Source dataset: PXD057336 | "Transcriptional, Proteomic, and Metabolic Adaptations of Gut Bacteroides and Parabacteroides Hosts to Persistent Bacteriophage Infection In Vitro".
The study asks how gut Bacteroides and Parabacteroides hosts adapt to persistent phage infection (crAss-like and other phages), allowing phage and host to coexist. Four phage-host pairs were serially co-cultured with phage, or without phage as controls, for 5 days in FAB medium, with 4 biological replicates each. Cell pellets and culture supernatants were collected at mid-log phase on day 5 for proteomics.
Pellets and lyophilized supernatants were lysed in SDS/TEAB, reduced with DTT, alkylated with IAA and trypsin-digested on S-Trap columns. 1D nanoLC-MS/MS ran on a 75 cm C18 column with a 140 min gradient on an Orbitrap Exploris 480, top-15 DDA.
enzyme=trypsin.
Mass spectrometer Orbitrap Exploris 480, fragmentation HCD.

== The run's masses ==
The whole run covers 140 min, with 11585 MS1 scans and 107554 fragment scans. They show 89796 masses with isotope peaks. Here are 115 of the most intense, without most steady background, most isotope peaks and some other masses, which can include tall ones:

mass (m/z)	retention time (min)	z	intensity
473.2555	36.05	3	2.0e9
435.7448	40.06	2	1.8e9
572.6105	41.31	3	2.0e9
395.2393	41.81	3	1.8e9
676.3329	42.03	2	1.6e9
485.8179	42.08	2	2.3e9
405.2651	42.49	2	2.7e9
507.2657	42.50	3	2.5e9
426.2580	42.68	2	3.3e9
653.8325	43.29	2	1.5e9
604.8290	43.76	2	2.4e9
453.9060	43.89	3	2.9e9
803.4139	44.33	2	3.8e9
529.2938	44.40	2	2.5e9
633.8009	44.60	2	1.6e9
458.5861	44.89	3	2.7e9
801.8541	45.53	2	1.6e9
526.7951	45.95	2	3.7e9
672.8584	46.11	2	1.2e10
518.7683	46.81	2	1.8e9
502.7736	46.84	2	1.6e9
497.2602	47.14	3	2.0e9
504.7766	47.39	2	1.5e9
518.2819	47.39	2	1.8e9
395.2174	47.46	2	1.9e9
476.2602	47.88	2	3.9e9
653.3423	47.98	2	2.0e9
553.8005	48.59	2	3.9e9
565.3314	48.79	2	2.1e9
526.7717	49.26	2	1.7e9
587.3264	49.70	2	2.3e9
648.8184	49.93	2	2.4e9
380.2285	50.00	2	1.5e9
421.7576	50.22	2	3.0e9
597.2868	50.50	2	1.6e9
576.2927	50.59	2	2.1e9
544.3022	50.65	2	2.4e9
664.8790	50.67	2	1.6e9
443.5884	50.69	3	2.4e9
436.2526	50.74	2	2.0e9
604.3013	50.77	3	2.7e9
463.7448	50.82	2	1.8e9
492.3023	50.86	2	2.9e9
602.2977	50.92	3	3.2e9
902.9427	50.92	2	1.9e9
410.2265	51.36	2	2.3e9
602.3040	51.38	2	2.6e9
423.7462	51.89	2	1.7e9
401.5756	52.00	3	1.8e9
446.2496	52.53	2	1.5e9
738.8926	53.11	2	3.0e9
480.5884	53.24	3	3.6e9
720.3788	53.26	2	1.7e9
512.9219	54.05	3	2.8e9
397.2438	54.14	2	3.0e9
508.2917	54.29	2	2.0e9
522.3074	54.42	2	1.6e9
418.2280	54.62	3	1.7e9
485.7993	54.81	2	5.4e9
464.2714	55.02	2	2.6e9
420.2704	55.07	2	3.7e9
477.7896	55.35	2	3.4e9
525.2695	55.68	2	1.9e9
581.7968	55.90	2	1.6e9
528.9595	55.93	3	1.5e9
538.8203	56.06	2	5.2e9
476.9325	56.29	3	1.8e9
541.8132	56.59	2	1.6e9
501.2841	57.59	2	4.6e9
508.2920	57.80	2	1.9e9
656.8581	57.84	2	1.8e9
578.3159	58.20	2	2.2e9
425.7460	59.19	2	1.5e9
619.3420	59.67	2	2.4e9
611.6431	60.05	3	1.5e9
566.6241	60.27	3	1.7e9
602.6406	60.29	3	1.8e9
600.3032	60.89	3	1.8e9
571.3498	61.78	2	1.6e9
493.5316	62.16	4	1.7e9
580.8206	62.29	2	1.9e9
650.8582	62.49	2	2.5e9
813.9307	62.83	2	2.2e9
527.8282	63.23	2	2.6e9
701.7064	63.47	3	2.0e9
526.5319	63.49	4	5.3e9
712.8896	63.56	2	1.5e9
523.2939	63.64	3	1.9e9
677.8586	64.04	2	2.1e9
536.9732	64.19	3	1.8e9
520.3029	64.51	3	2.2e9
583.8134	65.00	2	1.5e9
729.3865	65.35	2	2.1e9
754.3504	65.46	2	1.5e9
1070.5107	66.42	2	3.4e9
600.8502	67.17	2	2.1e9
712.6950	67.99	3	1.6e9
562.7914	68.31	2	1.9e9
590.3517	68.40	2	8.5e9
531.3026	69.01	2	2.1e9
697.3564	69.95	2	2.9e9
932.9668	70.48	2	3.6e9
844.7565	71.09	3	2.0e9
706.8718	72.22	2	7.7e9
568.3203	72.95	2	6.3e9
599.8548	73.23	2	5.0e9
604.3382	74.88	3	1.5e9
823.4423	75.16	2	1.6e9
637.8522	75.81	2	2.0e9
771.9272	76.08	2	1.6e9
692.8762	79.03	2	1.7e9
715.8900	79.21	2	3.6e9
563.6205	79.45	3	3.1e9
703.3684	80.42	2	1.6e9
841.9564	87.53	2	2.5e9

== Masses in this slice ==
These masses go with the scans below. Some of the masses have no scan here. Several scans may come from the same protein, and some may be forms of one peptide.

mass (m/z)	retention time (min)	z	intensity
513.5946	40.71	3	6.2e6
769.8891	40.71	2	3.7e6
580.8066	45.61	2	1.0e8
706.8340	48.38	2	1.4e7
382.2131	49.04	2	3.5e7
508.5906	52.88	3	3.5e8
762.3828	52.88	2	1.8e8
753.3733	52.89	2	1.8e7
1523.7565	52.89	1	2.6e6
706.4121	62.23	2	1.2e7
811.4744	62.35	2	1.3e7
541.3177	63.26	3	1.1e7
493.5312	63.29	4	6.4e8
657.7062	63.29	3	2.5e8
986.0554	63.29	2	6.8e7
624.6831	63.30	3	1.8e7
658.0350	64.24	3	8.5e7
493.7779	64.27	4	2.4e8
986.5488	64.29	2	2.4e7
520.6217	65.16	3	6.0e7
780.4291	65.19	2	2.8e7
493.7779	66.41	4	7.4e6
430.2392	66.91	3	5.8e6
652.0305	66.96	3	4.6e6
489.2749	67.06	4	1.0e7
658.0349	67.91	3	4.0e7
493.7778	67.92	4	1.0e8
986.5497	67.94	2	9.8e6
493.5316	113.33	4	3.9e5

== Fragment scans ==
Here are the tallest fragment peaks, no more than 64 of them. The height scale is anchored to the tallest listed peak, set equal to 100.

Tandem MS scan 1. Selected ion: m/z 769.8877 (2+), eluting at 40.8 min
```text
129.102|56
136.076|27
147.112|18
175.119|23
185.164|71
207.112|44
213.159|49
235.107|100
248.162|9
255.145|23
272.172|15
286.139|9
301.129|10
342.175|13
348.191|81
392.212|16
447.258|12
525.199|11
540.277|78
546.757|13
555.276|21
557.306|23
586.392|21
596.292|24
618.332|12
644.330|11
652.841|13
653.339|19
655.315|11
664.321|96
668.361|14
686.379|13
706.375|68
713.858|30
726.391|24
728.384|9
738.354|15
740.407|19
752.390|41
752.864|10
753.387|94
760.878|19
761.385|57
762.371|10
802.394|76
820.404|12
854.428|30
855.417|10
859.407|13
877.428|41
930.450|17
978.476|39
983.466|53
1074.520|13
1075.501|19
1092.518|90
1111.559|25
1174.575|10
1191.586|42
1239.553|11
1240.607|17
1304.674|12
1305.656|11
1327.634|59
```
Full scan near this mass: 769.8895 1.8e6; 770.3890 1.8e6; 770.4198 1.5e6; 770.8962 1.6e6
Ion assignments: 235.11: b2+; 1092.52: b10+; 348.19: b3+; 802.39: y7-H2O+; 185.16: int(LV-CO); 213.16: int(LV); 207.11: a2+; 1191.59: y11+; 877.43: y8+; 978.48: y9+; 136.08: Y immonium; 596.29: y11++; 175.12: y1+; 760.88: parent-H2O++; 653.34: y12++ isotope; 652.84: y12++; 859.41: y8-H2O+; 546.76: y10++; 1304.67: y12+; 820.40: y7+; 447.26: b4+; 618.33: y6+
ID: AYLVNTGW(ox)NGSGKR
Conf.: 90%
Protein: Phosphoenolpyruvate carboxykinase (ATP) (pckA, A0A6N2V4I3, Bacteroides intestinalis)

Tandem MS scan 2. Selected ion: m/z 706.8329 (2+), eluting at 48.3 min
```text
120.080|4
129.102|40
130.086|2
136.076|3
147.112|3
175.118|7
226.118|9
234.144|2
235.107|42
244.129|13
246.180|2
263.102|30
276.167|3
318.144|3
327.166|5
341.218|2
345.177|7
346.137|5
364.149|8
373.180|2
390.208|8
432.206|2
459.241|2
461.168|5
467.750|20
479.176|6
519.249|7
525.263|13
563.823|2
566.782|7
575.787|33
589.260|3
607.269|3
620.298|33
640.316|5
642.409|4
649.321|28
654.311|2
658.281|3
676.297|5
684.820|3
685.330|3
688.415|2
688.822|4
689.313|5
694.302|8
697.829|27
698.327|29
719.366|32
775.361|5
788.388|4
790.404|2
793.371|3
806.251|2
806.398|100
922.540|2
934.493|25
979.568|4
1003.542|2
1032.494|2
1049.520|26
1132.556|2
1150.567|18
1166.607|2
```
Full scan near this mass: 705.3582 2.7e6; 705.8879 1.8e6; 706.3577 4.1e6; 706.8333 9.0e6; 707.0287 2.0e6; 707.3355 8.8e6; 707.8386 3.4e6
Ion assignments: 806.40: y7+; 235.11: a2+; 620.30: y5+; 575.79: y10++; 719.37: y6+; 263.10: b2+; 698.33: parent-NH3++; 649.32: y11++; 697.83: parent-H2O++; 1049.52: y9+; 934.49: y8+; 467.75: y8++; 1150.57: y10+; 525.26: y9++; 244.13: int(DK); 364.15: b3+; 694.30: b6+; 390.21: y3+; 175.12: y1+; 566.78: y10-H2O++; 345.18: int(TDK); 519.25: y4+; 479.18: b4+; 346.14: b3-H2O+; 327.17: int(TDK-H2O); 775.36: b7-H2O+; 640.32: y11-H2O++; 461.17: b4-H2O+; 676.30: b6-H2O+; 120.08: F immonium; 788.39: y7-H2O+; 793.37: b7+; 607.27: b5+; 276.17: y2+; 589.26: b5-H2O+; 459.24: y8-NH3++; 432.21: int(TDKS); 1032.49: y9-NH3+; 373.18: y3-NH3+; 1132.56: y10-H2O+
ID: DFTDKSVTENTR
Conf.: 99%
Protein: Phosphoenolpyruvate carboxykinase (ATP) (pckA, A0A6N2V4I3, Bacteroides intestinalis)

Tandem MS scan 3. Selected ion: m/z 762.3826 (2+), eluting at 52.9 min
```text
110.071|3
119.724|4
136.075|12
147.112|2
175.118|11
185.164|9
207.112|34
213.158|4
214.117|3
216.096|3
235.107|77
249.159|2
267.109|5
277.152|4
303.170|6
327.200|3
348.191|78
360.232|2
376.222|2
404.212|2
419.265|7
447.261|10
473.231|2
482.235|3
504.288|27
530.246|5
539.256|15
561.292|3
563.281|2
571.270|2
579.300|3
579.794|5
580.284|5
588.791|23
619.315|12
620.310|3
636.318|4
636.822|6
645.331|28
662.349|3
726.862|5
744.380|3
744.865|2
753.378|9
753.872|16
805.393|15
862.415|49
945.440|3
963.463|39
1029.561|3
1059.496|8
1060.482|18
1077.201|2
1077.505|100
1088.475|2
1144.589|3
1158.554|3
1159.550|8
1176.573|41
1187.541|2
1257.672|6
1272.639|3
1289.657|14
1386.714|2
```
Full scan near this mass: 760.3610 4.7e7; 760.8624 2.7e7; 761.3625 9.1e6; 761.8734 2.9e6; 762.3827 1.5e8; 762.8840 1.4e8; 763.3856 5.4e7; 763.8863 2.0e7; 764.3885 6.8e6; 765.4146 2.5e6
Compared with scan 1, the neutral mass is about 15.01 Da lighter. The peaks in common include that scan's b2+, b3+, b4+ and y1+. Moved by the same mass, divided by the ion's charge: scan 1's b10+ to 1077.51, y7+ to 805.39, y8+ to 862.42, y9+ to 963.46, y10++ to 539.26.
Ion assignments: 1077.51: b10+; 348.19: b3+; 235.11: b2+; 862.42: y8+; 1176.57: y11+; 963.46: y9+; 207.11: a2+; 645.33: y12++; 504.29: y5+; 588.79: y11++; 753.87: parent-NH3++; 539.26: y10++; 805.39: y7+; 1289.66: y12+; 136.08: Y immonium; 619.32: y6+; 175.12: y1+; 447.26: b4+; 185.16: int(LV-CO); 753.38: parent-H2O++; 1159.55: y11-NH3+; 1059.50: b10-H2O+; 419.27: a4+; 636.82: y12-NH3++; 530.25: y10-H2O++; 726.86: y13++; 213.16: int(LV); 277.15: int(YL); 327.20: int(LVN); 216.10: int(NT); 662.35: b6+; 1158.55: y11-H2O+; 1272.64: y12-NH3+; 482.24: y9++; 214.12: int(VN); 360.23: y3+; 473.23: y9-H2O++; 376.22: int(YLV); 249.16: int(YL-CO)
ID: AYLVNTGWN(deam)GSGKR
Conf.: 99%
Protein: Phosphoenolpyruvate carboxykinase (ATP) (pckA, A0A6N2V4I3, Bacteroides intestinalis)

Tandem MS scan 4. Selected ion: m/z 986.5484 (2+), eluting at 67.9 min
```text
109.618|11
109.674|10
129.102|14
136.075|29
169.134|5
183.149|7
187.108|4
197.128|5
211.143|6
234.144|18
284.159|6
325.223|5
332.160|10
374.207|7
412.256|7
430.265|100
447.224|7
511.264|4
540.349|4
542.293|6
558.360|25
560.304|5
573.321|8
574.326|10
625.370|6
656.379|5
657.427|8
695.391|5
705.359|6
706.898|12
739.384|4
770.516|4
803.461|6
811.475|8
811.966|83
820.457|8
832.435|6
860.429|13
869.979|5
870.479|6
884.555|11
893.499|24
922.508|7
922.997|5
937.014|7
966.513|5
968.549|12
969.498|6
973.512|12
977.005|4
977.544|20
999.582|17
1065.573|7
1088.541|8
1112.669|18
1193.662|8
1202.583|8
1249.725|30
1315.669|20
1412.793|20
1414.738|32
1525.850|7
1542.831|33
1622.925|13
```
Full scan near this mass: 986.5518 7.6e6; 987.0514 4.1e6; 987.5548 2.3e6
Ion assignments: 430.27: y4+; 811.97: y14++; 1542.83: b13+; 1414.74: b12+; 1249.73: y11+; 136.08: Y immonium; 558.36: y5+; 893.50: y15++; 1412.79: y12+; 977.54: parent-H2O++; 1315.67: b11+; 1112.67: y10+; 234.14: y2+; 999.58: y9+; 129.10: y1-H2O+; 1622.93: y14+; 860.43: b7+; 973.51: b8+; 706.90: y12++; 884.56: y8+; 332.16: b3-H2O+; 1088.54: b9+; 657.43: y6+; 1202.58: b10+; 937.01: y16++; 412.26: y4-H2O+; 447.22: b4+; 183.15: int(PI-CO); 374.21: int(YPI); 211.14: int(PI); 625.37: y11++; 832.44: a7+; 284.16: int(PVS); 870.48: b15++ isotope; 542.29: b5-H2O+; 705.36: b6-H2O+; 869.98: b15++; 325.22: int(VKP); 169.13: int(PV-CO); 197.13: int(PV); 560.30: b5+; 511.26: int(PIYH); 187.11: b2+; 540.35: y5-H2O+; 770.52: y7+
ID: VSYPIYHIN(deam)NIVKPVSK
Conf.: 98%
Protein: Phosphoenolpyruvate carboxykinase (ATP) (pckA, A0A6N2V4I3, Bacteroides intestinalis)

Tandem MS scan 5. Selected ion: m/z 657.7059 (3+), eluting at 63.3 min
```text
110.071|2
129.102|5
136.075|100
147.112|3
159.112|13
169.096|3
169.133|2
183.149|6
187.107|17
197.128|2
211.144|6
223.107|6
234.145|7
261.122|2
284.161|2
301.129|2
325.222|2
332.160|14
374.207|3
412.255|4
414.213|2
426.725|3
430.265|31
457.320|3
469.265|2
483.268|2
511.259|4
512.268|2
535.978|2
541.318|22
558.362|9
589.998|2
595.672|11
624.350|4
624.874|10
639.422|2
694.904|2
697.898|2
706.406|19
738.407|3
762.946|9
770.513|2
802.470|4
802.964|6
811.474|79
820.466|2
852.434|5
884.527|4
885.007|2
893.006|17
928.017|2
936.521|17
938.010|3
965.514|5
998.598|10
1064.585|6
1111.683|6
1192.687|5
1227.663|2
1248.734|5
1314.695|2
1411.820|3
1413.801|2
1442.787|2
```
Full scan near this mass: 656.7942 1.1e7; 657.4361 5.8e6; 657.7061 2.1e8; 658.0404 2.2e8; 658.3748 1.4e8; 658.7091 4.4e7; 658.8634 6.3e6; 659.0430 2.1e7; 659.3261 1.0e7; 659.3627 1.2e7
Compared with scan 4, the neutral mass is about 0.99 Da lighter. Recurring here: that scan's b2+, y2+, y4+, y5+ and y7+. Shifted by that mass, divided by the ion's charge: scan 4's b11+ to 1314.70, y9+ to 998.60, y10+ to 1111.68, y11+ to 1248.73, y11++ to 624.87.
Ion assignments: 136.08: Y immonium; 811.47: y14++; 430.27: y4+; 541.32: y14+++; 706.41: y12++; 936.52: y16++; 893.01: y15++; 187.11: b2+; 332.16: b3-H2O+; 159.11: a2+; 595.67: y15+++; 624.87: y11++; 998.60: y9+; 762.95: y13++; 558.36: y5+; 234.15: y2+; 1111.68: y10+; 211.14: int(PI); 183.15: int(PI-CO); 802.96: y14-NH3++; 1248.73: y11+; 129.10: y1-H2O+; 624.35: int(PIYHI); 802.47: y14-H2O++; 412.26: y4-H2O+; 374.21: int(YPI); 147.11: y1+; 169.10: b2-H2O+; 261.12: int(YP); 110.07: H immonium; 928.02: y16-NH3++; 197.13: int(PV); 414.21: int(IYH); 770.51: y7+; 639.42: y6-H2O+; 325.22: int(VKP); 1314.70: b11+; 697.90: y12-NH3++; 284.16: int(PVS); 169.13: int(PV-CO); 301.13: int(YH)
ID: VSYPIYHINNIVKPVSK
Conf.: 99%
Protein: Phosphoenolpyruvate carboxykinase (ATP) (pckA, A0A6N2V4I3, Bacteroides intestinalis)

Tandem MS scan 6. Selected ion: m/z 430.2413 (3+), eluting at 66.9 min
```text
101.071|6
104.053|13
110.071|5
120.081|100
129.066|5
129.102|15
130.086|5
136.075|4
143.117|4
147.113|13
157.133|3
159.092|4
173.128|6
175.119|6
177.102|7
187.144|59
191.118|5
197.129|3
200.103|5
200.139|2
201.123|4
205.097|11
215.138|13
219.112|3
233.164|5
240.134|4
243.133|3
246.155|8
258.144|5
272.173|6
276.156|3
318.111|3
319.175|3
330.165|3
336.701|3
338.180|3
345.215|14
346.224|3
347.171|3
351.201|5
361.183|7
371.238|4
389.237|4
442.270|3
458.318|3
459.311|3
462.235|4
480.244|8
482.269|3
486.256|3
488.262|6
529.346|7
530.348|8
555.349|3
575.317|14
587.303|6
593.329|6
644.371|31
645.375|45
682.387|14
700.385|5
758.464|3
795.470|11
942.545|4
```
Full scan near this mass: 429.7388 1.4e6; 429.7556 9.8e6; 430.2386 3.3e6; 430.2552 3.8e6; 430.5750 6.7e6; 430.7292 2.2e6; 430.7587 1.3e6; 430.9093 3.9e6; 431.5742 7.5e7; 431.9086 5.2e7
Ion assignments: 120.08: F immonium; 129.10: y1-H2O+; 682.39: y6+; 345.22: y3+; 147.11: y1+; 205.10: b2+; 795.47: y7+; 177.10: a2+; 200.10: int(GAA); 130.09: y1-NH3+; 110.07: H immonium; 389.24: y7-H2O++; 942.55: y8+; 482.27: y4+; 319.18: a4+; 347.17: b4+; 338.18: int(SLH)
ID: FGAAFLSLHPTK
Conf.: 99%
Protein: Phosphoenolpyruvate carboxykinase (ATP) (pckA, A0A6N2V4I3, Bacteroides intestinalis)

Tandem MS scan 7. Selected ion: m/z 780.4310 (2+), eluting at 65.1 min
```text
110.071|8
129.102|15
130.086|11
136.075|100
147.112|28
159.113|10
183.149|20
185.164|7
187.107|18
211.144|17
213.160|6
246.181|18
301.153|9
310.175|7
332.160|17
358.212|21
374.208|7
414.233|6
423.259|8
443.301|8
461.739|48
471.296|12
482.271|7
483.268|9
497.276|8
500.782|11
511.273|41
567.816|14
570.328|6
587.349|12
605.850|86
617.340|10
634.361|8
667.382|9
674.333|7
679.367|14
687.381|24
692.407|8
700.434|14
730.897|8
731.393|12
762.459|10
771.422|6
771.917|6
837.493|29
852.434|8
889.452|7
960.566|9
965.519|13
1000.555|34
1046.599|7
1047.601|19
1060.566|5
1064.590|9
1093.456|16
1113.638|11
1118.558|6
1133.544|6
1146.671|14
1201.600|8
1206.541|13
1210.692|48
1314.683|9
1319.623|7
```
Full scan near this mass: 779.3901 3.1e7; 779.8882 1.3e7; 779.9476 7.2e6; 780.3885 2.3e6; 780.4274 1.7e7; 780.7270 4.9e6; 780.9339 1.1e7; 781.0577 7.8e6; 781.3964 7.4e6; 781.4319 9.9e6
Against scan 5, the neutral mass is about 411.25 Da lighter. The peaks in common include that scan's b2+, b11+ and y1+. Shifted by that mass, divided by the ion's charge: that scan's y9+ to 587.35 (y5+ here), y10+ to 700.43 (y6+ here), y11+ to 837.49 (y7+ here), y12++ to 500.78 (y8++ here), y14++ to 605.85 (y10++ here).
Ion assignments: 136.08: Y immonium; 605.85: y10++; 1210.69: y10+; 1000.56: y8+; 837.49: y7+; 147.11: y1+; 687.38: y11++; 183.15: int(PI-CO); 246.18: y2+; 187.11: b2+; 332.16: b3-H2O+; 211.14: int(PI); 129.10: y1-H2O+; 700.43: y6+; 731.39: y12++ isotope; 587.35: y5+; 130.09: y1-NH3+; 1113.64: y9+; 500.78: y8++; 159.11: a2+; 1314.68: b11+; 730.90: y12++; 1201.60: b10+; 110.07: H immonium; 374.21: int(YPI); 185.16: int(IV-CO); 213.16: int(IV); 771.92: parent-NH3++; 771.42: parent-H2O++; 570.33: y5-NH3+
ID: VSYPIYHINNIVK
Conf.: 99%
Protein: Phosphoenolpyruvate carboxykinase (ATP) (pckA, A0A6N2V4I3, Bacteroides intestinalis)

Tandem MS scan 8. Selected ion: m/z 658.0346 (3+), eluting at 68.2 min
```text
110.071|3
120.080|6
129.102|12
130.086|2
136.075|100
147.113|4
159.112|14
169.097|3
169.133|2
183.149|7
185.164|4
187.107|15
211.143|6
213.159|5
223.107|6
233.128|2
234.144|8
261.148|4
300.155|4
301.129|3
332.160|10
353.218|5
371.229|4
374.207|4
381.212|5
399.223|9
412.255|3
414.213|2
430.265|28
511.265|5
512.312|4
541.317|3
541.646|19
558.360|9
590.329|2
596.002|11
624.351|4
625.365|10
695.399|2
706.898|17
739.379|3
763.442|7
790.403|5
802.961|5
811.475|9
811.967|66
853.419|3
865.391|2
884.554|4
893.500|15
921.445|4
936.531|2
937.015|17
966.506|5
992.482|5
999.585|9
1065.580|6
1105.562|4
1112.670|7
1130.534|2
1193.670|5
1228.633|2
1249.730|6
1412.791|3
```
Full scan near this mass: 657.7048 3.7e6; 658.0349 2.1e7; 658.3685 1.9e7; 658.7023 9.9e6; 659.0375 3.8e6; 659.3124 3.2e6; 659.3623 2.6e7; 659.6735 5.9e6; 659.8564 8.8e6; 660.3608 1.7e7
The same neutral mass as scan 4, at another charge and at about the same time. Shared peaks include that scan's y10+, y11+, y11++, y12+, y12++, y14++, y15++ and y16++.
Ion assignments: 136.08: Y immonium; 811.97: y14++; 430.27: y4+; 541.65: y14+++; 706.90: y12++; 937.02: y16++; 187.11: b2+; 893.50: y15++; 159.11: a2+; 129.10: y1-H2O+; 596.00: y15+++; 625.37: y11++; 332.16: b3-H2O+; 999.59: y9+; 558.36: y5+; 234.14: y2+; 1112.67: y10+; 763.44: y13++; 183.15: int(PI-CO); 211.14: int(PI); 1249.73: y11+; 511.27: int(PIYH); 213.16: int(IV); 802.96: y14-H2O++; 884.55: y8+; 624.35: int(PIYHI); 147.11: y1+; 374.21: int(YPI); 185.16: int(IV-CO); 739.38: int(PIYHIN(deam)); 110.07: H immonium; 1412.79: y12+; 412.26: y4-H2O+; 301.13: int(YH); 169.10: b2-H2O+; 414.21: int(IYH); 130.09: y1-NH3+
ID: VSYPIYHIN(deam)NIVKPVSK
Conf.: 95%
Protein: Phosphoenolpyruvate carboxykinase (ATP) (pckA, A0A6N2V4I3, Bacteroides intestinalis)

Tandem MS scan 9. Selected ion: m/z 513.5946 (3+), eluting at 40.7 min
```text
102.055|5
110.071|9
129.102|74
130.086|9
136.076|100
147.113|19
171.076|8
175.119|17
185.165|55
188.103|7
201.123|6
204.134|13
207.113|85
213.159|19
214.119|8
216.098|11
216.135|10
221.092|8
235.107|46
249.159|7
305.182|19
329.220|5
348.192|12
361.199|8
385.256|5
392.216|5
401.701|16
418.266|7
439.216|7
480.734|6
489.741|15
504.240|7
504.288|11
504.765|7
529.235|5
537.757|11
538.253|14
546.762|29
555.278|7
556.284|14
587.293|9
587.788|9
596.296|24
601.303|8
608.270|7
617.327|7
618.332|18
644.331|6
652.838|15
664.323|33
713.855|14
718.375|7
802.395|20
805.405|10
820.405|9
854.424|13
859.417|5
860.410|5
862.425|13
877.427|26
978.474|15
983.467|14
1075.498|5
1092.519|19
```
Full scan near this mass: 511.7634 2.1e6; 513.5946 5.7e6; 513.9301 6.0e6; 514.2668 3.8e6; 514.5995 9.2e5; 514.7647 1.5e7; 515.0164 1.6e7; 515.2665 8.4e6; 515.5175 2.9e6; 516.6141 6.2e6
The same neutral mass as scan 1, at another charge and at about the same time. Shared peaks include scan 1's y1+, y6+, y7+, y8+, y9+, y10++, y11++ and y12++.
Ion assignments: 136.08: Y immonium; 207.11: a2+; 185.17: int(LV-CO); 235.11: b2+; 546.76: y10++; 877.43: y8+; 596.30: y11++; 802.40: y7-H2O+; 1092.52: b10+; 213.16: int(LV); 618.33: y6+; 175.12: y1+; 401.70: y7-H2O++; 652.84: y12++; 978.47: y9+; 489.74: y9++; 538.25: y10-NH3++; 348.19: b3+; 216.10: int(NT); 537.76: y10-H2O++; 504.29: y5+; 820.41: y7+; 587.79: y11-NH3++; 587.29: y11-H2O++; 214.12: int(VN); 601.30: y6-NH3+; 439.22: y8++; 188.10: int(NT-CO); 480.73: y9-H2O++; 859.42: y8-H2O+
ID: AYLVNTGW(ox)NGSGKR
Conf.: 90%
Protein: Phosphoenolpyruvate carboxykinase (ATP) (pckA, A0A6N2V4I3, Bacteroides intestinalis)

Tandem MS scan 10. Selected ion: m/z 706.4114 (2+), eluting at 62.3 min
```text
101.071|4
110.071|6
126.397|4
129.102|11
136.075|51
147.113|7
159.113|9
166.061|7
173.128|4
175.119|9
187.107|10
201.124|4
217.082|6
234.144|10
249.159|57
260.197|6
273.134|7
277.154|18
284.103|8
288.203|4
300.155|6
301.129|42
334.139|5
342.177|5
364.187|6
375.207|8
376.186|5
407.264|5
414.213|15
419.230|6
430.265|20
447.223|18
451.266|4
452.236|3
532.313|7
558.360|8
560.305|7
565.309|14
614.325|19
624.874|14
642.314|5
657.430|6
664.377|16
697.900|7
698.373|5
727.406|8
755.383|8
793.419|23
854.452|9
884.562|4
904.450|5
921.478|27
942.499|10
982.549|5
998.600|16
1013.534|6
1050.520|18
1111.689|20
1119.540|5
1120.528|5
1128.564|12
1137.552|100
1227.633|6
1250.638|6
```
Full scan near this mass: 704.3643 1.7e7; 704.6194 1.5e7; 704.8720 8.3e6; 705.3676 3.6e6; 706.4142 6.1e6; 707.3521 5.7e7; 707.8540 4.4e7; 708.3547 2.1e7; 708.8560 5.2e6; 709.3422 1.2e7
Relative to scan 5, the neutral mass is about 559.29 Da lighter. The peaks in common include that scan's y1+, y2+, y4+, y5+, y9+, y10+ and y11++.
Ion assignments: 136.08: Y immonium; 301.13: b2+; 430.27: y4+; 1111.69: y10+; 998.60: y9+; 414.21: b3+; 624.87: y11++; 129.10: y1-H2O+; 234.14: y2+; 854.45: b7+; 755.38: b6+; 558.36: y5+; 147.11: y1+; 273.13: a2+; 657.43: y6+; 110.07: H immonium; 342.18: int(INN); 982.55: b8+; 884.56: y8+
ID: YHINNIVKPVSK
Conf.: 90%
Protein: Phosphoenolpyruvate carboxykinase (ATP) (pckA, A0A6N2V4I3, Bacteroides intestinalis)

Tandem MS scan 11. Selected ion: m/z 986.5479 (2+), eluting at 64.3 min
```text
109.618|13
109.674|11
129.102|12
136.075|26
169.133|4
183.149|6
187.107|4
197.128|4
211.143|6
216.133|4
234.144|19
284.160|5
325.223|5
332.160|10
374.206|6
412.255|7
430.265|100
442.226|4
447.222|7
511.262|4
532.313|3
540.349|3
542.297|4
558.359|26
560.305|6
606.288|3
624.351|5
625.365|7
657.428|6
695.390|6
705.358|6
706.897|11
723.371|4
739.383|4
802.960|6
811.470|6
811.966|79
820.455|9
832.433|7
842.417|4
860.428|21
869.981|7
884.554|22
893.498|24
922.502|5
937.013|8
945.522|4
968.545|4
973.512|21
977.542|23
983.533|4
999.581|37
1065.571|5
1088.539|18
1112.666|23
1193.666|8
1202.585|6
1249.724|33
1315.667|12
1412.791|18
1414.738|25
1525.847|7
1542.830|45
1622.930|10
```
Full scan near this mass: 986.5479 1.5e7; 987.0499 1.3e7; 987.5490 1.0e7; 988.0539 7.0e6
The same neutral mass as scan 8, in a different charge state, but 4 min earlier. Shared peaks include scan 8's y10+, y11+, y11++, y12+, y12++, y14++, y15++ and y16++.
Ion assignments: 430.27: y4+; 811.97: y14++; 1542.83: b13+; 999.58: y9+; 1249.72: y11+; 136.08: Y immonium; 558.36: y5+; 1414.74: b12+; 893.50: y15++; 977.54: parent-H2O++; 1112.67: y10+; 884.55: y8+; 973.51: b8+; 860.43: b7+; 234.14: y2+; 1088.54: b9+; 1412.79: y12+; 1315.67: b11+; 129.10: y1-H2O+; 706.90: y12++; 1622.93: y14+; 332.16: b3-H2O+; 937.01: y16++; 625.37: y11++; 412.26: y4-H2O+; 832.43: a7+; 869.98: b15++; 447.22: b4+; 657.43: y6+; 374.21: int(YPI); 1202.59: b10+; 705.36: b6-H2O+; 802.96: y14-H2O++; 183.15: int(PI-CO); 560.31: b5+; 211.14: int(PI); 325.22: int(VKP); 624.35: int(PIYHI); 284.16: int(PVS); 169.13: int(PV-CO); 542.30: b5-H2O+; 842.42: b7-H2O+; 197.13: int(PV); 187.11: b2+; 945.52: a8+; 442.23: int(N(deam)NIV); 723.37: b6+; 511.26: int(PIYH); 216.13: y2-H2O+; 532.31: a5+; 540.35: y5-H2O+
ID: VSYPIYHIN(deam)NIVKPVSK
Conf.: 99%
Protein: Phosphoenolpyruvate carboxykinase (ATP) (pckA, A0A6N2V4I3, Bacteroides intestinalis)

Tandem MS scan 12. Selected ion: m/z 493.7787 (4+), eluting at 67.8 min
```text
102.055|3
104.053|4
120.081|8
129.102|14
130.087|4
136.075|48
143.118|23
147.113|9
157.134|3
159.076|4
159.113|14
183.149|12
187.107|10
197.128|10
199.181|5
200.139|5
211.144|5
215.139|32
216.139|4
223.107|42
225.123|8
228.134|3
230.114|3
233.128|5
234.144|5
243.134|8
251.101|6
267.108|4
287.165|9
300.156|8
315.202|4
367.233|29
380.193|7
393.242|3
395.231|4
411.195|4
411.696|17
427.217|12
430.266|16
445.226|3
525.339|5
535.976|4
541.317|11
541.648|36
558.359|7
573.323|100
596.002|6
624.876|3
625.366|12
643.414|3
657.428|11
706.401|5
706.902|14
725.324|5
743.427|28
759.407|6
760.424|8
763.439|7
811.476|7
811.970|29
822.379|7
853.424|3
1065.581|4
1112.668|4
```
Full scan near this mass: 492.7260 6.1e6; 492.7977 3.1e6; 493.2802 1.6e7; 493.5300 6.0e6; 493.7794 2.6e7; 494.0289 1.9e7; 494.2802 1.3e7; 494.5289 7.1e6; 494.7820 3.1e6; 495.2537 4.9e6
Same neutral mass as scan 4, in a different charge state and at about the same time. Shared peaks include that scan's y2+, y4+, y5+, y6+, y10+, y11++, y12++ and y14++.
Ion assignments: 136.08: Y immonium; 541.65: y14+++; 811.97: y14++; 430.27: y4+; 706.90: y12++; 159.11: a2+; 129.10: y1-H2O+; 625.37: y11++; 657.43: y6+; 187.11: b2+; 147.11: y1+; 558.36: y5+; 763.44: y13++; 596.00: y15+++; 234.14: y2+; 315.20: y3-H2O+; 130.09: y1-NH3+; 1112.67: y10+
ID: VSYPIYHIN(deam)NIVKPVSK
Conf.: 55%
Also possible: VSYPIYHINN(deam)IVKPVSK (40%)
These differ only in where the modification sits.
Protein: Phosphoenolpyruvate carboxykinase (ATP) (pckA, A0A6N2V4I3, Bacteroides intestinalis)

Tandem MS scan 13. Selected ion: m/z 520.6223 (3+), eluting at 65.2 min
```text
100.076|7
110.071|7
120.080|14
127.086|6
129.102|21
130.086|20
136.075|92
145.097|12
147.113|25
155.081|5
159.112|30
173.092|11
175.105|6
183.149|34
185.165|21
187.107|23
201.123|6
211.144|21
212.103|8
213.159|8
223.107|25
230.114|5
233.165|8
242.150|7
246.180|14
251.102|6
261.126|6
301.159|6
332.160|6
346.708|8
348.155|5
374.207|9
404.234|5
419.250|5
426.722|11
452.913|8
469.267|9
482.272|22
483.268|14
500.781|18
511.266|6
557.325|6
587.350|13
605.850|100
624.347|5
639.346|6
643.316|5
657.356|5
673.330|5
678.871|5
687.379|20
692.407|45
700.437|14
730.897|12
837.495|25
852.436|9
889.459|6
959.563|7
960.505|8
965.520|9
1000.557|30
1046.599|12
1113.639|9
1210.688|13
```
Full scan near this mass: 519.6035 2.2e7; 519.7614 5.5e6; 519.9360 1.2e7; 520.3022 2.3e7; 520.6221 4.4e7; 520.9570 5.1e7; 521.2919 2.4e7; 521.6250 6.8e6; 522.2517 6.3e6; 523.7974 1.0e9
The same neutral mass as scan 7, at another charge and at about the same time. Shared peaks include scan 7's y7+, y8+, y8++, y9+, y10+, y10++, y11++ and y12++.
Ion assignments: 605.85: y10++; 136.08: Y immonium; 183.15: int(PI-CO); 159.11: a2+; 1000.56: y8+; 837.50: y7+; 223.11: int(SY-CO); 147.11: y1+; 187.11: b2+; 129.10: y1-H2O+; 211.14: int(PI); 185.17: int(IV-CO); 687.38: y11++; 130.09: y1-NH3+; 500.78: y8++; 700.44: y6+; 246.18: y2+; 1210.69: y10+; 587.35: y5+; 730.90: y12++; 1113.64: y9+; 374.21: int(YPI); 213.16: int(IV); 110.07: H immonium; 557.33: y9++; 251.10: int(SY); 511.27: int(PIYH); 332.16: b3-H2O+; 624.35: int(PIYHI); 419.25: y7++; 348.16: int(SYP); 404.23: y10+++; 678.87: y11-NH3++
ID: VSYPIYHINNIVK
Conf.: 99%
Protein: Phosphoenolpyruvate carboxykinase (ATP) (pckA, A0A6N2V4I3, Bacteroides intestinalis)

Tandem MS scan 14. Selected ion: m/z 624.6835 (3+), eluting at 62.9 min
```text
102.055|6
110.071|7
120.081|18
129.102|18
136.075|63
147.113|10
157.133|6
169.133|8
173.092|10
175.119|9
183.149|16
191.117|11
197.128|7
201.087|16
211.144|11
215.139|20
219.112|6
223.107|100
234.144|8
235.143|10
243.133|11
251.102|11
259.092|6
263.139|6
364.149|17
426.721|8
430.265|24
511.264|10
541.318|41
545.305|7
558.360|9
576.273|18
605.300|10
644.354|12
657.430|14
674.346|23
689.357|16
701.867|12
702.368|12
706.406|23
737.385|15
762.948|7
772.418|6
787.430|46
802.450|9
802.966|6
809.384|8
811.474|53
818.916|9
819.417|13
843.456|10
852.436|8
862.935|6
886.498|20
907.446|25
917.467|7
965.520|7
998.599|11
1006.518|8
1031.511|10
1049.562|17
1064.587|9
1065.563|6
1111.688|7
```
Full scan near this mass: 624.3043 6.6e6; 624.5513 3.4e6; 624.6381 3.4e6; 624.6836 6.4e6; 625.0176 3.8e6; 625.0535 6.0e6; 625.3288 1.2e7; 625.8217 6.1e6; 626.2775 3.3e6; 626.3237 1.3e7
Relative to scan 5, the neutral mass is about 99.07 Da lighter. The two peak together, so the shorter may have broken off the longer in the ion source. Recurring here: that scan's y4+, y5+, y9+, y10+, y12++, y13++, y14++ and y14+++.
Ion assignments: 223.11: a2+; 136.08: Y immonium; 811.47: y14++; 541.32: y14+++; 430.27: y4+; 706.41: y12++; 129.10: y1-H2O+; 657.43: y6+; 998.60: y9+; 251.10: b2+; 147.11: y1+; 511.26: int(PIYH); 558.36: y5+; 234.14: y2+; 762.95: y13++; 110.07: H immonium; 1111.69: y10+; 802.97: y14-NH3++
ID: SYPIYHINNIVKPVSK
Conf.: 99%
Protein: Phosphoenolpyruvate carboxykinase (ATP) (pckA, A0A6N2V4I3, Bacteroides intestinalis)

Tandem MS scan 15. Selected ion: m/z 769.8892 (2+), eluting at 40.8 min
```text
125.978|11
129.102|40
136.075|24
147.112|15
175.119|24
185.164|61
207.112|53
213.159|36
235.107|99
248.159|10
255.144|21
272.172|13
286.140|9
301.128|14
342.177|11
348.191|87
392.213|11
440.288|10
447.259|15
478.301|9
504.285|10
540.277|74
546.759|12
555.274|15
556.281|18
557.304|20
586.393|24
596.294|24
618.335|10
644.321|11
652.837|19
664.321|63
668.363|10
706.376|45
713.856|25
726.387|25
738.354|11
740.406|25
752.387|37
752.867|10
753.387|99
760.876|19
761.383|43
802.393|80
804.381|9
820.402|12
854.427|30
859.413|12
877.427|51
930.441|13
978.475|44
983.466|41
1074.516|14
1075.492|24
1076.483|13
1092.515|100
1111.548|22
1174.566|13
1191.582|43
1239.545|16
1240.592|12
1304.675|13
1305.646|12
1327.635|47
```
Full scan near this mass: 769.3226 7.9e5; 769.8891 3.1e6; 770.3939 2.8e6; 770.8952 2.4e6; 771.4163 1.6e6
The same neutral mass as scan 9, at another charge and at about the same time. Recurring here: scan 9's y5+, y6+, y7+, y8+, y9+, y10++, y11++ and y12++.
Ion assignments: 1092.52: b10+; 235.11: b2+; 348.19: b3+; 802.39: y7-H2O+; 185.16: int(LV-CO); 207.11: a2+; 877.43: y8+; 978.48: y9+; 761.38: parent-NH3++; 1191.58: y11+; 213.16: int(LV); 175.12: y1+; 136.08: Y immonium; 596.29: y11++; 1075.49: b10-NH3+; 760.88: parent-H2O++; 652.84: y12++; 447.26: b4+; 1304.68: y12+; 1174.57: y11-NH3+; 820.40: y7+; 546.76: y10++; 859.41: y8-H2O+; 644.32: y12-NH3++; 618.34: y6+; 504.29: y5+
ID: AYLVNTGW(ox)NGSGKR
Conf.: 90%
Protein: Phosphoenolpyruvate carboxykinase (ATP) (pckA, A0A6N2V4I3, Bacteroides intestinalis)

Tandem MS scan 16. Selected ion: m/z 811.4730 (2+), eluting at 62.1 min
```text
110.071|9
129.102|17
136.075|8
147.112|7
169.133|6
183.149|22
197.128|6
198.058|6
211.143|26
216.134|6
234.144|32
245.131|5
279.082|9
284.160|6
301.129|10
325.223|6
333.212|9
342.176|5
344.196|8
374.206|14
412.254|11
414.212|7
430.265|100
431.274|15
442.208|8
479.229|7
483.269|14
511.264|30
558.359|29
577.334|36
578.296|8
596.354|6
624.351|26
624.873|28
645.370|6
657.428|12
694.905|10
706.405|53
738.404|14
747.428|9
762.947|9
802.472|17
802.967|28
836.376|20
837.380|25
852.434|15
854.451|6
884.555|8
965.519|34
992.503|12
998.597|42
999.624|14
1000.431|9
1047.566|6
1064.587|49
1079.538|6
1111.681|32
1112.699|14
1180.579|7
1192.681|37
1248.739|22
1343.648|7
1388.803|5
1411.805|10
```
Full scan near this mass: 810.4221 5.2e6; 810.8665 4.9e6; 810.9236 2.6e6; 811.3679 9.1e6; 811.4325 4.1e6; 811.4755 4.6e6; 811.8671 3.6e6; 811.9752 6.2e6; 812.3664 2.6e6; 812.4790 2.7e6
Relative to scan 10, this peptide measures about 210.12 Da heavier. Shared peaks include scan 10's y2+, y4+, y5+, y6+, y8+, y9+, y10+ and y11++. Moved by the same mass: scan 10's b2+ to 511.26 (b4+ here), b3+ to 624.35 (b5+ here), b6+ to 965.52 (b8+ here), b7+ to 1064.59 (b9+ here), b8+ to 1192.68 (b10+ here).
Ion assignments: 430.27: y4+; 706.41: y12++; 1064.59: b9+; 998.60: y9+; 1192.68: b10+; 965.52: b8+; 234.14: y2+; 1111.68: y10+; 511.26: b4+; 558.36: y5+; 624.87: y11++; 802.97: parent-NH3++; 624.35: b5+; 211.14: b2+; 183.15: a2+; 1248.74: y11+; 802.47: parent-H2O++; 129.10: y1-H2O+; 852.43: b7+; 374.21: b3+; 483.27: a4+; 657.43: y6+; 412.25: y4-H2O+; 694.91: b12++; 1411.81: y12+; 301.13: int(YH); 333.21: y3+; 110.07: H immonium; 762.95: y13++; 136.08: Y immonium; 884.56: y8+; 147.11: y1+; 414.21: int(IYH); 645.37: b11++; 169.13: int(PV-CO); 1047.57: b9-NH3+; 325.22: int(VKP); 197.13: int(PV); 216.13: y2-H2O+; 596.35: a5+; 284.16: int(PVS); 342.18: int(INN); 1388.80: b12+
ID: PIYHINNIVKPVSK
Conf.: 99%
Protein: Phosphoenolpyruvate carboxykinase (ATP) (pckA, A0A6N2V4I3, Bacteroides intestinalis)

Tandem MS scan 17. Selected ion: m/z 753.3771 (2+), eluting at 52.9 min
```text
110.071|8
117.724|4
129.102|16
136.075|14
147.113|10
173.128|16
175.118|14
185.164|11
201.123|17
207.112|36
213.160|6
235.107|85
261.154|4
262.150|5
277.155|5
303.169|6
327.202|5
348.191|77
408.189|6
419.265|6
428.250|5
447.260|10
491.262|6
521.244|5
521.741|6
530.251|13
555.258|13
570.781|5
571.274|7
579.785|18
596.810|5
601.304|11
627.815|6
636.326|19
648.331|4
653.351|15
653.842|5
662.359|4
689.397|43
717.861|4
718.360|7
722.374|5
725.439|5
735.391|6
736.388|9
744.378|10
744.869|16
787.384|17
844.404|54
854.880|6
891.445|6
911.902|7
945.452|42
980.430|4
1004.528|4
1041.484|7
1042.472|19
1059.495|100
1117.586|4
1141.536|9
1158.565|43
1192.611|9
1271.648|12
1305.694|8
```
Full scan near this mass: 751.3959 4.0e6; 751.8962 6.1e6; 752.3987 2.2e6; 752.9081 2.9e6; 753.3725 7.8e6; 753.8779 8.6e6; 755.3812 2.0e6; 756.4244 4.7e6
Compared with scan 3, the neutral mass is about 18.01 Da lighter. Recurring here: that scan's b2+, b3+, b4+ and y1+. Moved by the same mass: that scan's b10+ to 1059.50, y6+ to 601.30, y7+ to 787.38, y8+ to 844.40, y9+ to 945.45.
Ion assignments: 1059.50: b10+; 235.11: b2+; 348.19: b3+; 844.40: y8+; 1158.57: y11+; 945.45: y9+; 207.11: a2+; 636.33: y12++; 579.79: y11++; 787.38: y7+; 744.87: parent-NH3++; 175.12: y1+; 136.08: Y immonium; 530.25: y10++; 1271.65: y12+; 601.30: y6+; 185.16: int(LV-CO); 447.26: b4+; 744.38: parent-H2O++; 1141.54: y11-NH3+; 718.36: y13++ isotope; 1041.48: b10-H2O+; 571.27: y11-NH3++; 213.16: int(LV); 419.27: a4+; 521.74: y10-NH3++; 627.82: y12-NH3++; 327.20: int(LVN); 277.16: int(YL); 570.78: y11-H2O++; 521.24: y10-H2O++; 428.25: int(LVNT); 717.86: y13++
ID: AYLVNTGWN(-nh3)GSGKR
Conf.: 60%
Also possible: something unlisted (40%)
Protein: Phosphoenolpyruvate carboxykinase (ATP) (pckA, A0A6N2V4I3, Bacteroides intestinalis), if the peptide is right

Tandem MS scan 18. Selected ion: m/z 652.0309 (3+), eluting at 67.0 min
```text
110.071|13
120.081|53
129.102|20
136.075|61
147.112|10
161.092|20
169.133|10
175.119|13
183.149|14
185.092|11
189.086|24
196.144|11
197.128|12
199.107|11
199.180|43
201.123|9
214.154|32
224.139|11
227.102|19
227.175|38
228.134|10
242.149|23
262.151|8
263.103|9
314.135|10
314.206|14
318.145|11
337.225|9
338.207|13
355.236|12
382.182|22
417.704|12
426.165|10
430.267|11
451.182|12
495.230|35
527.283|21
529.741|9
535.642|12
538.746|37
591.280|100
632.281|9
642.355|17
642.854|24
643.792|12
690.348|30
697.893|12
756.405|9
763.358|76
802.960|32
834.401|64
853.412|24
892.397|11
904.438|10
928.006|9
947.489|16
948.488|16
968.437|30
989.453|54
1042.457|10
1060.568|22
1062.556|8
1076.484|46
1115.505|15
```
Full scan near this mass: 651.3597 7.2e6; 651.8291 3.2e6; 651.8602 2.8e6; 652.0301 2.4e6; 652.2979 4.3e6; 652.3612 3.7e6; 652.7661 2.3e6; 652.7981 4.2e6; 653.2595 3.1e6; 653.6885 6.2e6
Ion assignments: 136.08: Y immonium; 802.96: y14++; 690.35: b12-NH3++; 129.10: y1-H2O+; 110.07: H immonium; 697.89: y12++; 535.64: y14+++; 430.27: y4+; 147.11: y1+; 928.01: y16++
ID: VSYPIYHIN(-nh3)NIVKPVSK
Conf.: 20%
Also possible: VSYPIYHINN(-nh3)IVKPVSK (20%); something unlisted (60%)
These differ only in where the modification sits.
Protein: Phosphoenolpyruvate carboxykinase (ATP) (pckA, A0A6N2V4I3, Bacteroides intestinalis), if the peptide is right

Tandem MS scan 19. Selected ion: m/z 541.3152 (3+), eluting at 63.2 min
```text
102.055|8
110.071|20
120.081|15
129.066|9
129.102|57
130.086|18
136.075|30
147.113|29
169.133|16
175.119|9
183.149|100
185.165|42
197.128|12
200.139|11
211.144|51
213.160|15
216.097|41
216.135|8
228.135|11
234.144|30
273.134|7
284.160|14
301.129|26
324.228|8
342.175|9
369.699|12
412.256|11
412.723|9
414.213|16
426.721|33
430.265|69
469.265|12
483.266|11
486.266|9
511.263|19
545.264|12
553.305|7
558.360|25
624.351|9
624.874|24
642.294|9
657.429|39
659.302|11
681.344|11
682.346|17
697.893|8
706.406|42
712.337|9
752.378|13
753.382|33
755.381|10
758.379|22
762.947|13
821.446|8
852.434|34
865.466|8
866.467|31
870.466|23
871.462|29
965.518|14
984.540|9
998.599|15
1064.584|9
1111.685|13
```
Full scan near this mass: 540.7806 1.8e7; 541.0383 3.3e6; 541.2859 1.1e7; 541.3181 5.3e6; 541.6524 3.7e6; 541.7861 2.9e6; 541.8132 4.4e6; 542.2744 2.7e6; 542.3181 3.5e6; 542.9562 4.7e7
Same neutral mass as scan 16, at another charge. Recurring here: scan 16's y4+, y5+, y6+, y9+, y10+, y11++, y12++ and y13++.
Ion assignments: 183.15: a2+; 430.27: y4+; 129.10: y1-H2O+; 211.14: b2+; 706.41: y12++; 185.17: int(IV-CO); 657.43: y6+; 852.43: b7+; 426.72: b7++; 136.08: Y immonium; 234.14: y2+; 147.11: y1+; 301.13: int(YH); 558.36: y5+; 624.87: y11++; 110.07: H immonium; 511.26: b4+; 130.09: y1-NH3+; 414.21: int(IYH); 169.13: int(PV-CO); 998.60: y9+; 213.16: int(IV); 284.16: int(PVS); 965.52: b8+; 762.95: y13++; 1111.69: y10+; 369.70: b6++; 197.13: int(PV); 483.27: b8++; 412.26: y4-H2O+; 200.14: int(IN-CO); 228.14: int(IN); 1064.58: b9+; 624.35: b5+; 342.18: int(INN); 216.14: y2-H2O+; 697.89: y12-NH3++; 273.13: int(YH-CO)
ID: PIYHINNIVKPVSK
Conf.: 99%
Protein: Phosphoenolpyruvate carboxykinase (ATP) (pckA, A0A6N2V4I3, Bacteroides intestinalis)

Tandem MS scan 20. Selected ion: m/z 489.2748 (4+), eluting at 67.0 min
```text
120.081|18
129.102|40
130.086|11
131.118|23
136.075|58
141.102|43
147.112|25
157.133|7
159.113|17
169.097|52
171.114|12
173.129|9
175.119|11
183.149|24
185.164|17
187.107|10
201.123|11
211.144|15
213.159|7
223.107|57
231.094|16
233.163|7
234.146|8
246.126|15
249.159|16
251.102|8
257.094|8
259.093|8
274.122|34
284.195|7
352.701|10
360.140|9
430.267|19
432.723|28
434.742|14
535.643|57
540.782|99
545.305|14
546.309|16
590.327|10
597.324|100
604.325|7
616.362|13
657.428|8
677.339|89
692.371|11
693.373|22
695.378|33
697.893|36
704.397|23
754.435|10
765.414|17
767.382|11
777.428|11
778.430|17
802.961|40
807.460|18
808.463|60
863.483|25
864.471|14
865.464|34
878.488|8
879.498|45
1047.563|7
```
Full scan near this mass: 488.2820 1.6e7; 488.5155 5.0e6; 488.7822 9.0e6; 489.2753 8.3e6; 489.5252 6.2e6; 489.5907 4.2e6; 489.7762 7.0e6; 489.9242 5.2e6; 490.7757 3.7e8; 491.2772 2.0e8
Ion assignments: 136.08: Y immonium; 535.64: y14+++; 169.10: b2-H2O+; 802.96: y14++; 129.10: y1-H2O+; 697.89: y12++; 147.11: y1+; 430.27: y4+; 159.11: a2+; 616.36: y11++; 130.09: y1-NH3+; 187.11: b2+; 754.44: y13++; 657.43: y6+; 234.15: y2+
ID: VSYPIYHIN(-nh3)NIVKPVSK
Conf.: 35%
Also possible: VSYPIYHINN(-nh3)IVKPVSK (35%); something unlisted (30%)
These differ only in where the modification sits.
Protein: Phosphoenolpyruvate carboxykinase (ATP) (pckA, A0A6N2V4I3, Bacteroides intestinalis), if the peptide is right

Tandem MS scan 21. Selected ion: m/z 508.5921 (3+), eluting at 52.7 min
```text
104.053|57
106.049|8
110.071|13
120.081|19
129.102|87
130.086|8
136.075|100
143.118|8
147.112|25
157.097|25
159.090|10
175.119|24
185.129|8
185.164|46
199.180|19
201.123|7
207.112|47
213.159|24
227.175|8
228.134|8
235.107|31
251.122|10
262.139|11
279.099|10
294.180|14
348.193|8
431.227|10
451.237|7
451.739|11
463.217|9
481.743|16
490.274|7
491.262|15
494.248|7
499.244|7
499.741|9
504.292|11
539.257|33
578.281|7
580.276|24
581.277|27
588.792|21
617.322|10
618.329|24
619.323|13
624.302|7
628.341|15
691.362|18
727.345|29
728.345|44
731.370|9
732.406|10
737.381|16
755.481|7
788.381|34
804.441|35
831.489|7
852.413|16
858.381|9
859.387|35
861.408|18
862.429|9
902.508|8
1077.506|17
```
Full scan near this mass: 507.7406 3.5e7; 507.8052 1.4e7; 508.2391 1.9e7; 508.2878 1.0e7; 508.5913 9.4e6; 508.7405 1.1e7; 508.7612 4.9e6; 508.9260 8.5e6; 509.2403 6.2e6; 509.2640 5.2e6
The same neutral mass as scan 3, in a different charge state and at about the same time. A modification may sit on another residue here, which would move the fragments between the two sites. Shared peaks include scan 3's b2+, b3+, b10+, y1+, y5+, y10++ and y11++.
Ion assignments: 136.08: Y immonium; 207.11: a2+; 539.26: y10++; 235.11: b2+; 175.12: y1+; 618.33: y6+; 580.28: y11-NH3++; 588.79: y11++; 1077.51: b10+; 481.74: y9++; 504.29: y5+; 431.23: y8++; 159.09: W immonium; 348.19: b3+
ID: AYLVN(deam)TGWNGSGKR
Conf.: 90%
Also possible: AYLVNTGWN(deam)GSGKR (5%)
These differ only in where the modification sits.
Protein: Phosphoenolpyruvate carboxykinase (ATP) (pckA, A0A6N2V4I3, Bacteroides intestinalis)

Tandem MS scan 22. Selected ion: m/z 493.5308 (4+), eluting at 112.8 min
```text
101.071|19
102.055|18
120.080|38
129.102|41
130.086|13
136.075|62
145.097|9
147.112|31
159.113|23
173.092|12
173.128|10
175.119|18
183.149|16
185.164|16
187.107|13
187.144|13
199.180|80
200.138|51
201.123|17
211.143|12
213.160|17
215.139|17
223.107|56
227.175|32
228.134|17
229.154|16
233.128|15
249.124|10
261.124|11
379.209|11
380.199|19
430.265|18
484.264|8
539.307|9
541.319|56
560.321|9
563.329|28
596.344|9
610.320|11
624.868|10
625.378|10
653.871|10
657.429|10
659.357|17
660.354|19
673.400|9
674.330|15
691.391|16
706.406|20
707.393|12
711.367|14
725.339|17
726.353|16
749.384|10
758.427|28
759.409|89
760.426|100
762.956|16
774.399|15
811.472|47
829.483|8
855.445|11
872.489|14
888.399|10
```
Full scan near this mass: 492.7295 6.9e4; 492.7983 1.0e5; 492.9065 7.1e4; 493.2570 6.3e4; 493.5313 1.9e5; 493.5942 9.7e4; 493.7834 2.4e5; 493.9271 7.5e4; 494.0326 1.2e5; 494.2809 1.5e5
The same neutral mass as scan 5, at another charge, but 50 min later. Recurring here: scan 5's b2+, y1+, y4+, y11++, y12++, y13++, y14++ and y14+++.
Ion assignments: 136.08: Y immonium; 541.32: y14+++; 811.47: y14++; 129.10: y1-H2O+; 147.11: y1+; 159.11: a2+; 706.41: y12++; 430.27: y4+; 762.96: y13++; 187.11: b2+; 130.09: y1-NH3+; 624.87: y11++; 657.43: y6+
ID: VSYPIYHINNIVKPVSK
Conf.: 99%
Protein: Phosphoenolpyruvate carboxykinase (ATP) (pckA, A0A6N2V4I3, Bacteroides intestinalis)

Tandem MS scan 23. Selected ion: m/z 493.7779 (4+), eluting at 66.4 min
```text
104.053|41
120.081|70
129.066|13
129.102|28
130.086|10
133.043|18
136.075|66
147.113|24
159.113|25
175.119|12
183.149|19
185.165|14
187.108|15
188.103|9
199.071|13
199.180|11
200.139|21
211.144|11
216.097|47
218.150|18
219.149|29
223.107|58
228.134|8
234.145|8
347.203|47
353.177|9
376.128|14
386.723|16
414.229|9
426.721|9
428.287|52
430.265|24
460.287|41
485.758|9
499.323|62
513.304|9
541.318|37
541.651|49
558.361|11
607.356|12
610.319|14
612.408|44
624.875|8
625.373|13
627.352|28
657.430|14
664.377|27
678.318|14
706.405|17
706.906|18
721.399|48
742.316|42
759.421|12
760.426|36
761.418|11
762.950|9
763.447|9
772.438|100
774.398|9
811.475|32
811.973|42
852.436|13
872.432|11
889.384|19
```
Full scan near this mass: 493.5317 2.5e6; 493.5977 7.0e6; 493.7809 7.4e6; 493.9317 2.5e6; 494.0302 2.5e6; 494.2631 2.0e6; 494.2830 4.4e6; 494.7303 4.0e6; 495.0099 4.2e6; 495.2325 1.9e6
Ion assignments: 136.08: Y immonium; 541.65: y14+++ isotope; 811.97: y14++ isotope; 541.32: y14+++; 811.48: y14++; 129.10: y1-H2O+; 159.11: a2+; 147.11: y1+; 430.27: y4+; 706.91: y12++ isotope; 706.41: y12++; 187.11: b2+; 657.43: y6+; 625.37: y11++ isotope; 558.36: y5+; 130.09: y1-NH3+; 763.45: y13++ isotope; 762.95: y13++; 624.88: y11++; 234.15: y2+
ID: VSYPIYHINNIVKPVSK at M+1
Conf.: 35%
Also possible: VSYPIYHIN(deam)NIVKPVSK (20%); VSYPIYHINN(deam)IVKPVSK (15%); something unlisted (30%)
Protein: Phosphoenolpyruvate carboxykinase (ATP) (pckA, A0A6N2V4I3, Bacteroides intestinalis), if the peptide is right

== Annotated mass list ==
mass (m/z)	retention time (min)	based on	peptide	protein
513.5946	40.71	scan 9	AYLVNTGW(ox)NGSGKR	pckA
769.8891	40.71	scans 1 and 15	AYLVNTGW(ox)NGSGKR	pckA
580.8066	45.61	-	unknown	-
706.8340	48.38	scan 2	DFTDKSVTENTR	pckA
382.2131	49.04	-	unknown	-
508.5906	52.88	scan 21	AYLVN(deam)TGWNGSGKR (site uncertain)	pckA
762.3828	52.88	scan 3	AYLVNTGWN(deam)GSGKR	pckA
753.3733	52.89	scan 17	AYLVNTGWN(-nh3)GSGKR (uncertain)	pckA, if the peptide is right
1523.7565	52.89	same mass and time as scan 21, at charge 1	AYLVN(deam)TGWNGSGKR (site uncertain)	pckA
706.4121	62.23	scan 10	YHINNIVKPVSK	pckA
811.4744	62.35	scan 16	PIYHINNIVKPVSK	pckA
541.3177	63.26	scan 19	PIYHINNIVKPVSK	pckA
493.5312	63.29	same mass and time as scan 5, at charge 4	VSYPIYHINNIVKPVSK	pckA
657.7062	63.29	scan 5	VSYPIYHINNIVKPVSK	pckA
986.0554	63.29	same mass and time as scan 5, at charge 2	VSYPIYHINNIVKPVSK	pckA
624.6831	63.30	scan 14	SYPIYHINNIVKPVSK	pckA
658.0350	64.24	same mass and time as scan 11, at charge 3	VSYPIYHIN(deam)NIVKPVSK	pckA
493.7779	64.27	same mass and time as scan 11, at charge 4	VSYPIYHIN(deam)NIVKPVSK	pckA
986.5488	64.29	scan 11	VSYPIYHIN(deam)NIVKPVSK	pckA
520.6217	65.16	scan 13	VSYPIYHINNIVK	pckA
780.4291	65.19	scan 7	VSYPIYHINNIVK	pckA
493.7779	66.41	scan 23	VSYPIYHINNIVKPVSK at M+1 (only a guess)	pckA, if the peptide is right
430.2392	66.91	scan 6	FGAAFLSLHPTK	pckA
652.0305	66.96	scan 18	VSYPIYHIN(-nh3)NIVKPVSK (only a guess)	pckA, if the peptide is right
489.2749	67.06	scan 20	VSYPIYHIN(-nh3)NIVKPVSK (only a guess)	pckA, if the peptide is right
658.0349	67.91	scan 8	VSYPIYHIN(deam)NIVKPVSK	pckA
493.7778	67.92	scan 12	VSYPIYHIN(deam)NIVKPVSK (site uncertain)	pckA
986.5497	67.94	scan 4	VSYPIYHIN(deam)NIVKPVSK	pckA
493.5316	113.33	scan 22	VSYPIYHINNIVKPVSK	pckA

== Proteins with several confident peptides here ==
- Scans 1, 2, 3, 4, 5, 6, 7, 8, 9, 10, 11, 12, 13, 14, 15, 16, 19, 21 and 22: 8 peptides of Phosphoenolpyruvate carboxykinase (ATP) (pckA, A0A6N2V4I3, Bacteroides intestinalis). These scans cover residues 317-345, 404-415 and 431-444 of its 535 residues. Scans 17, 18, 20 and 23 may belong here too.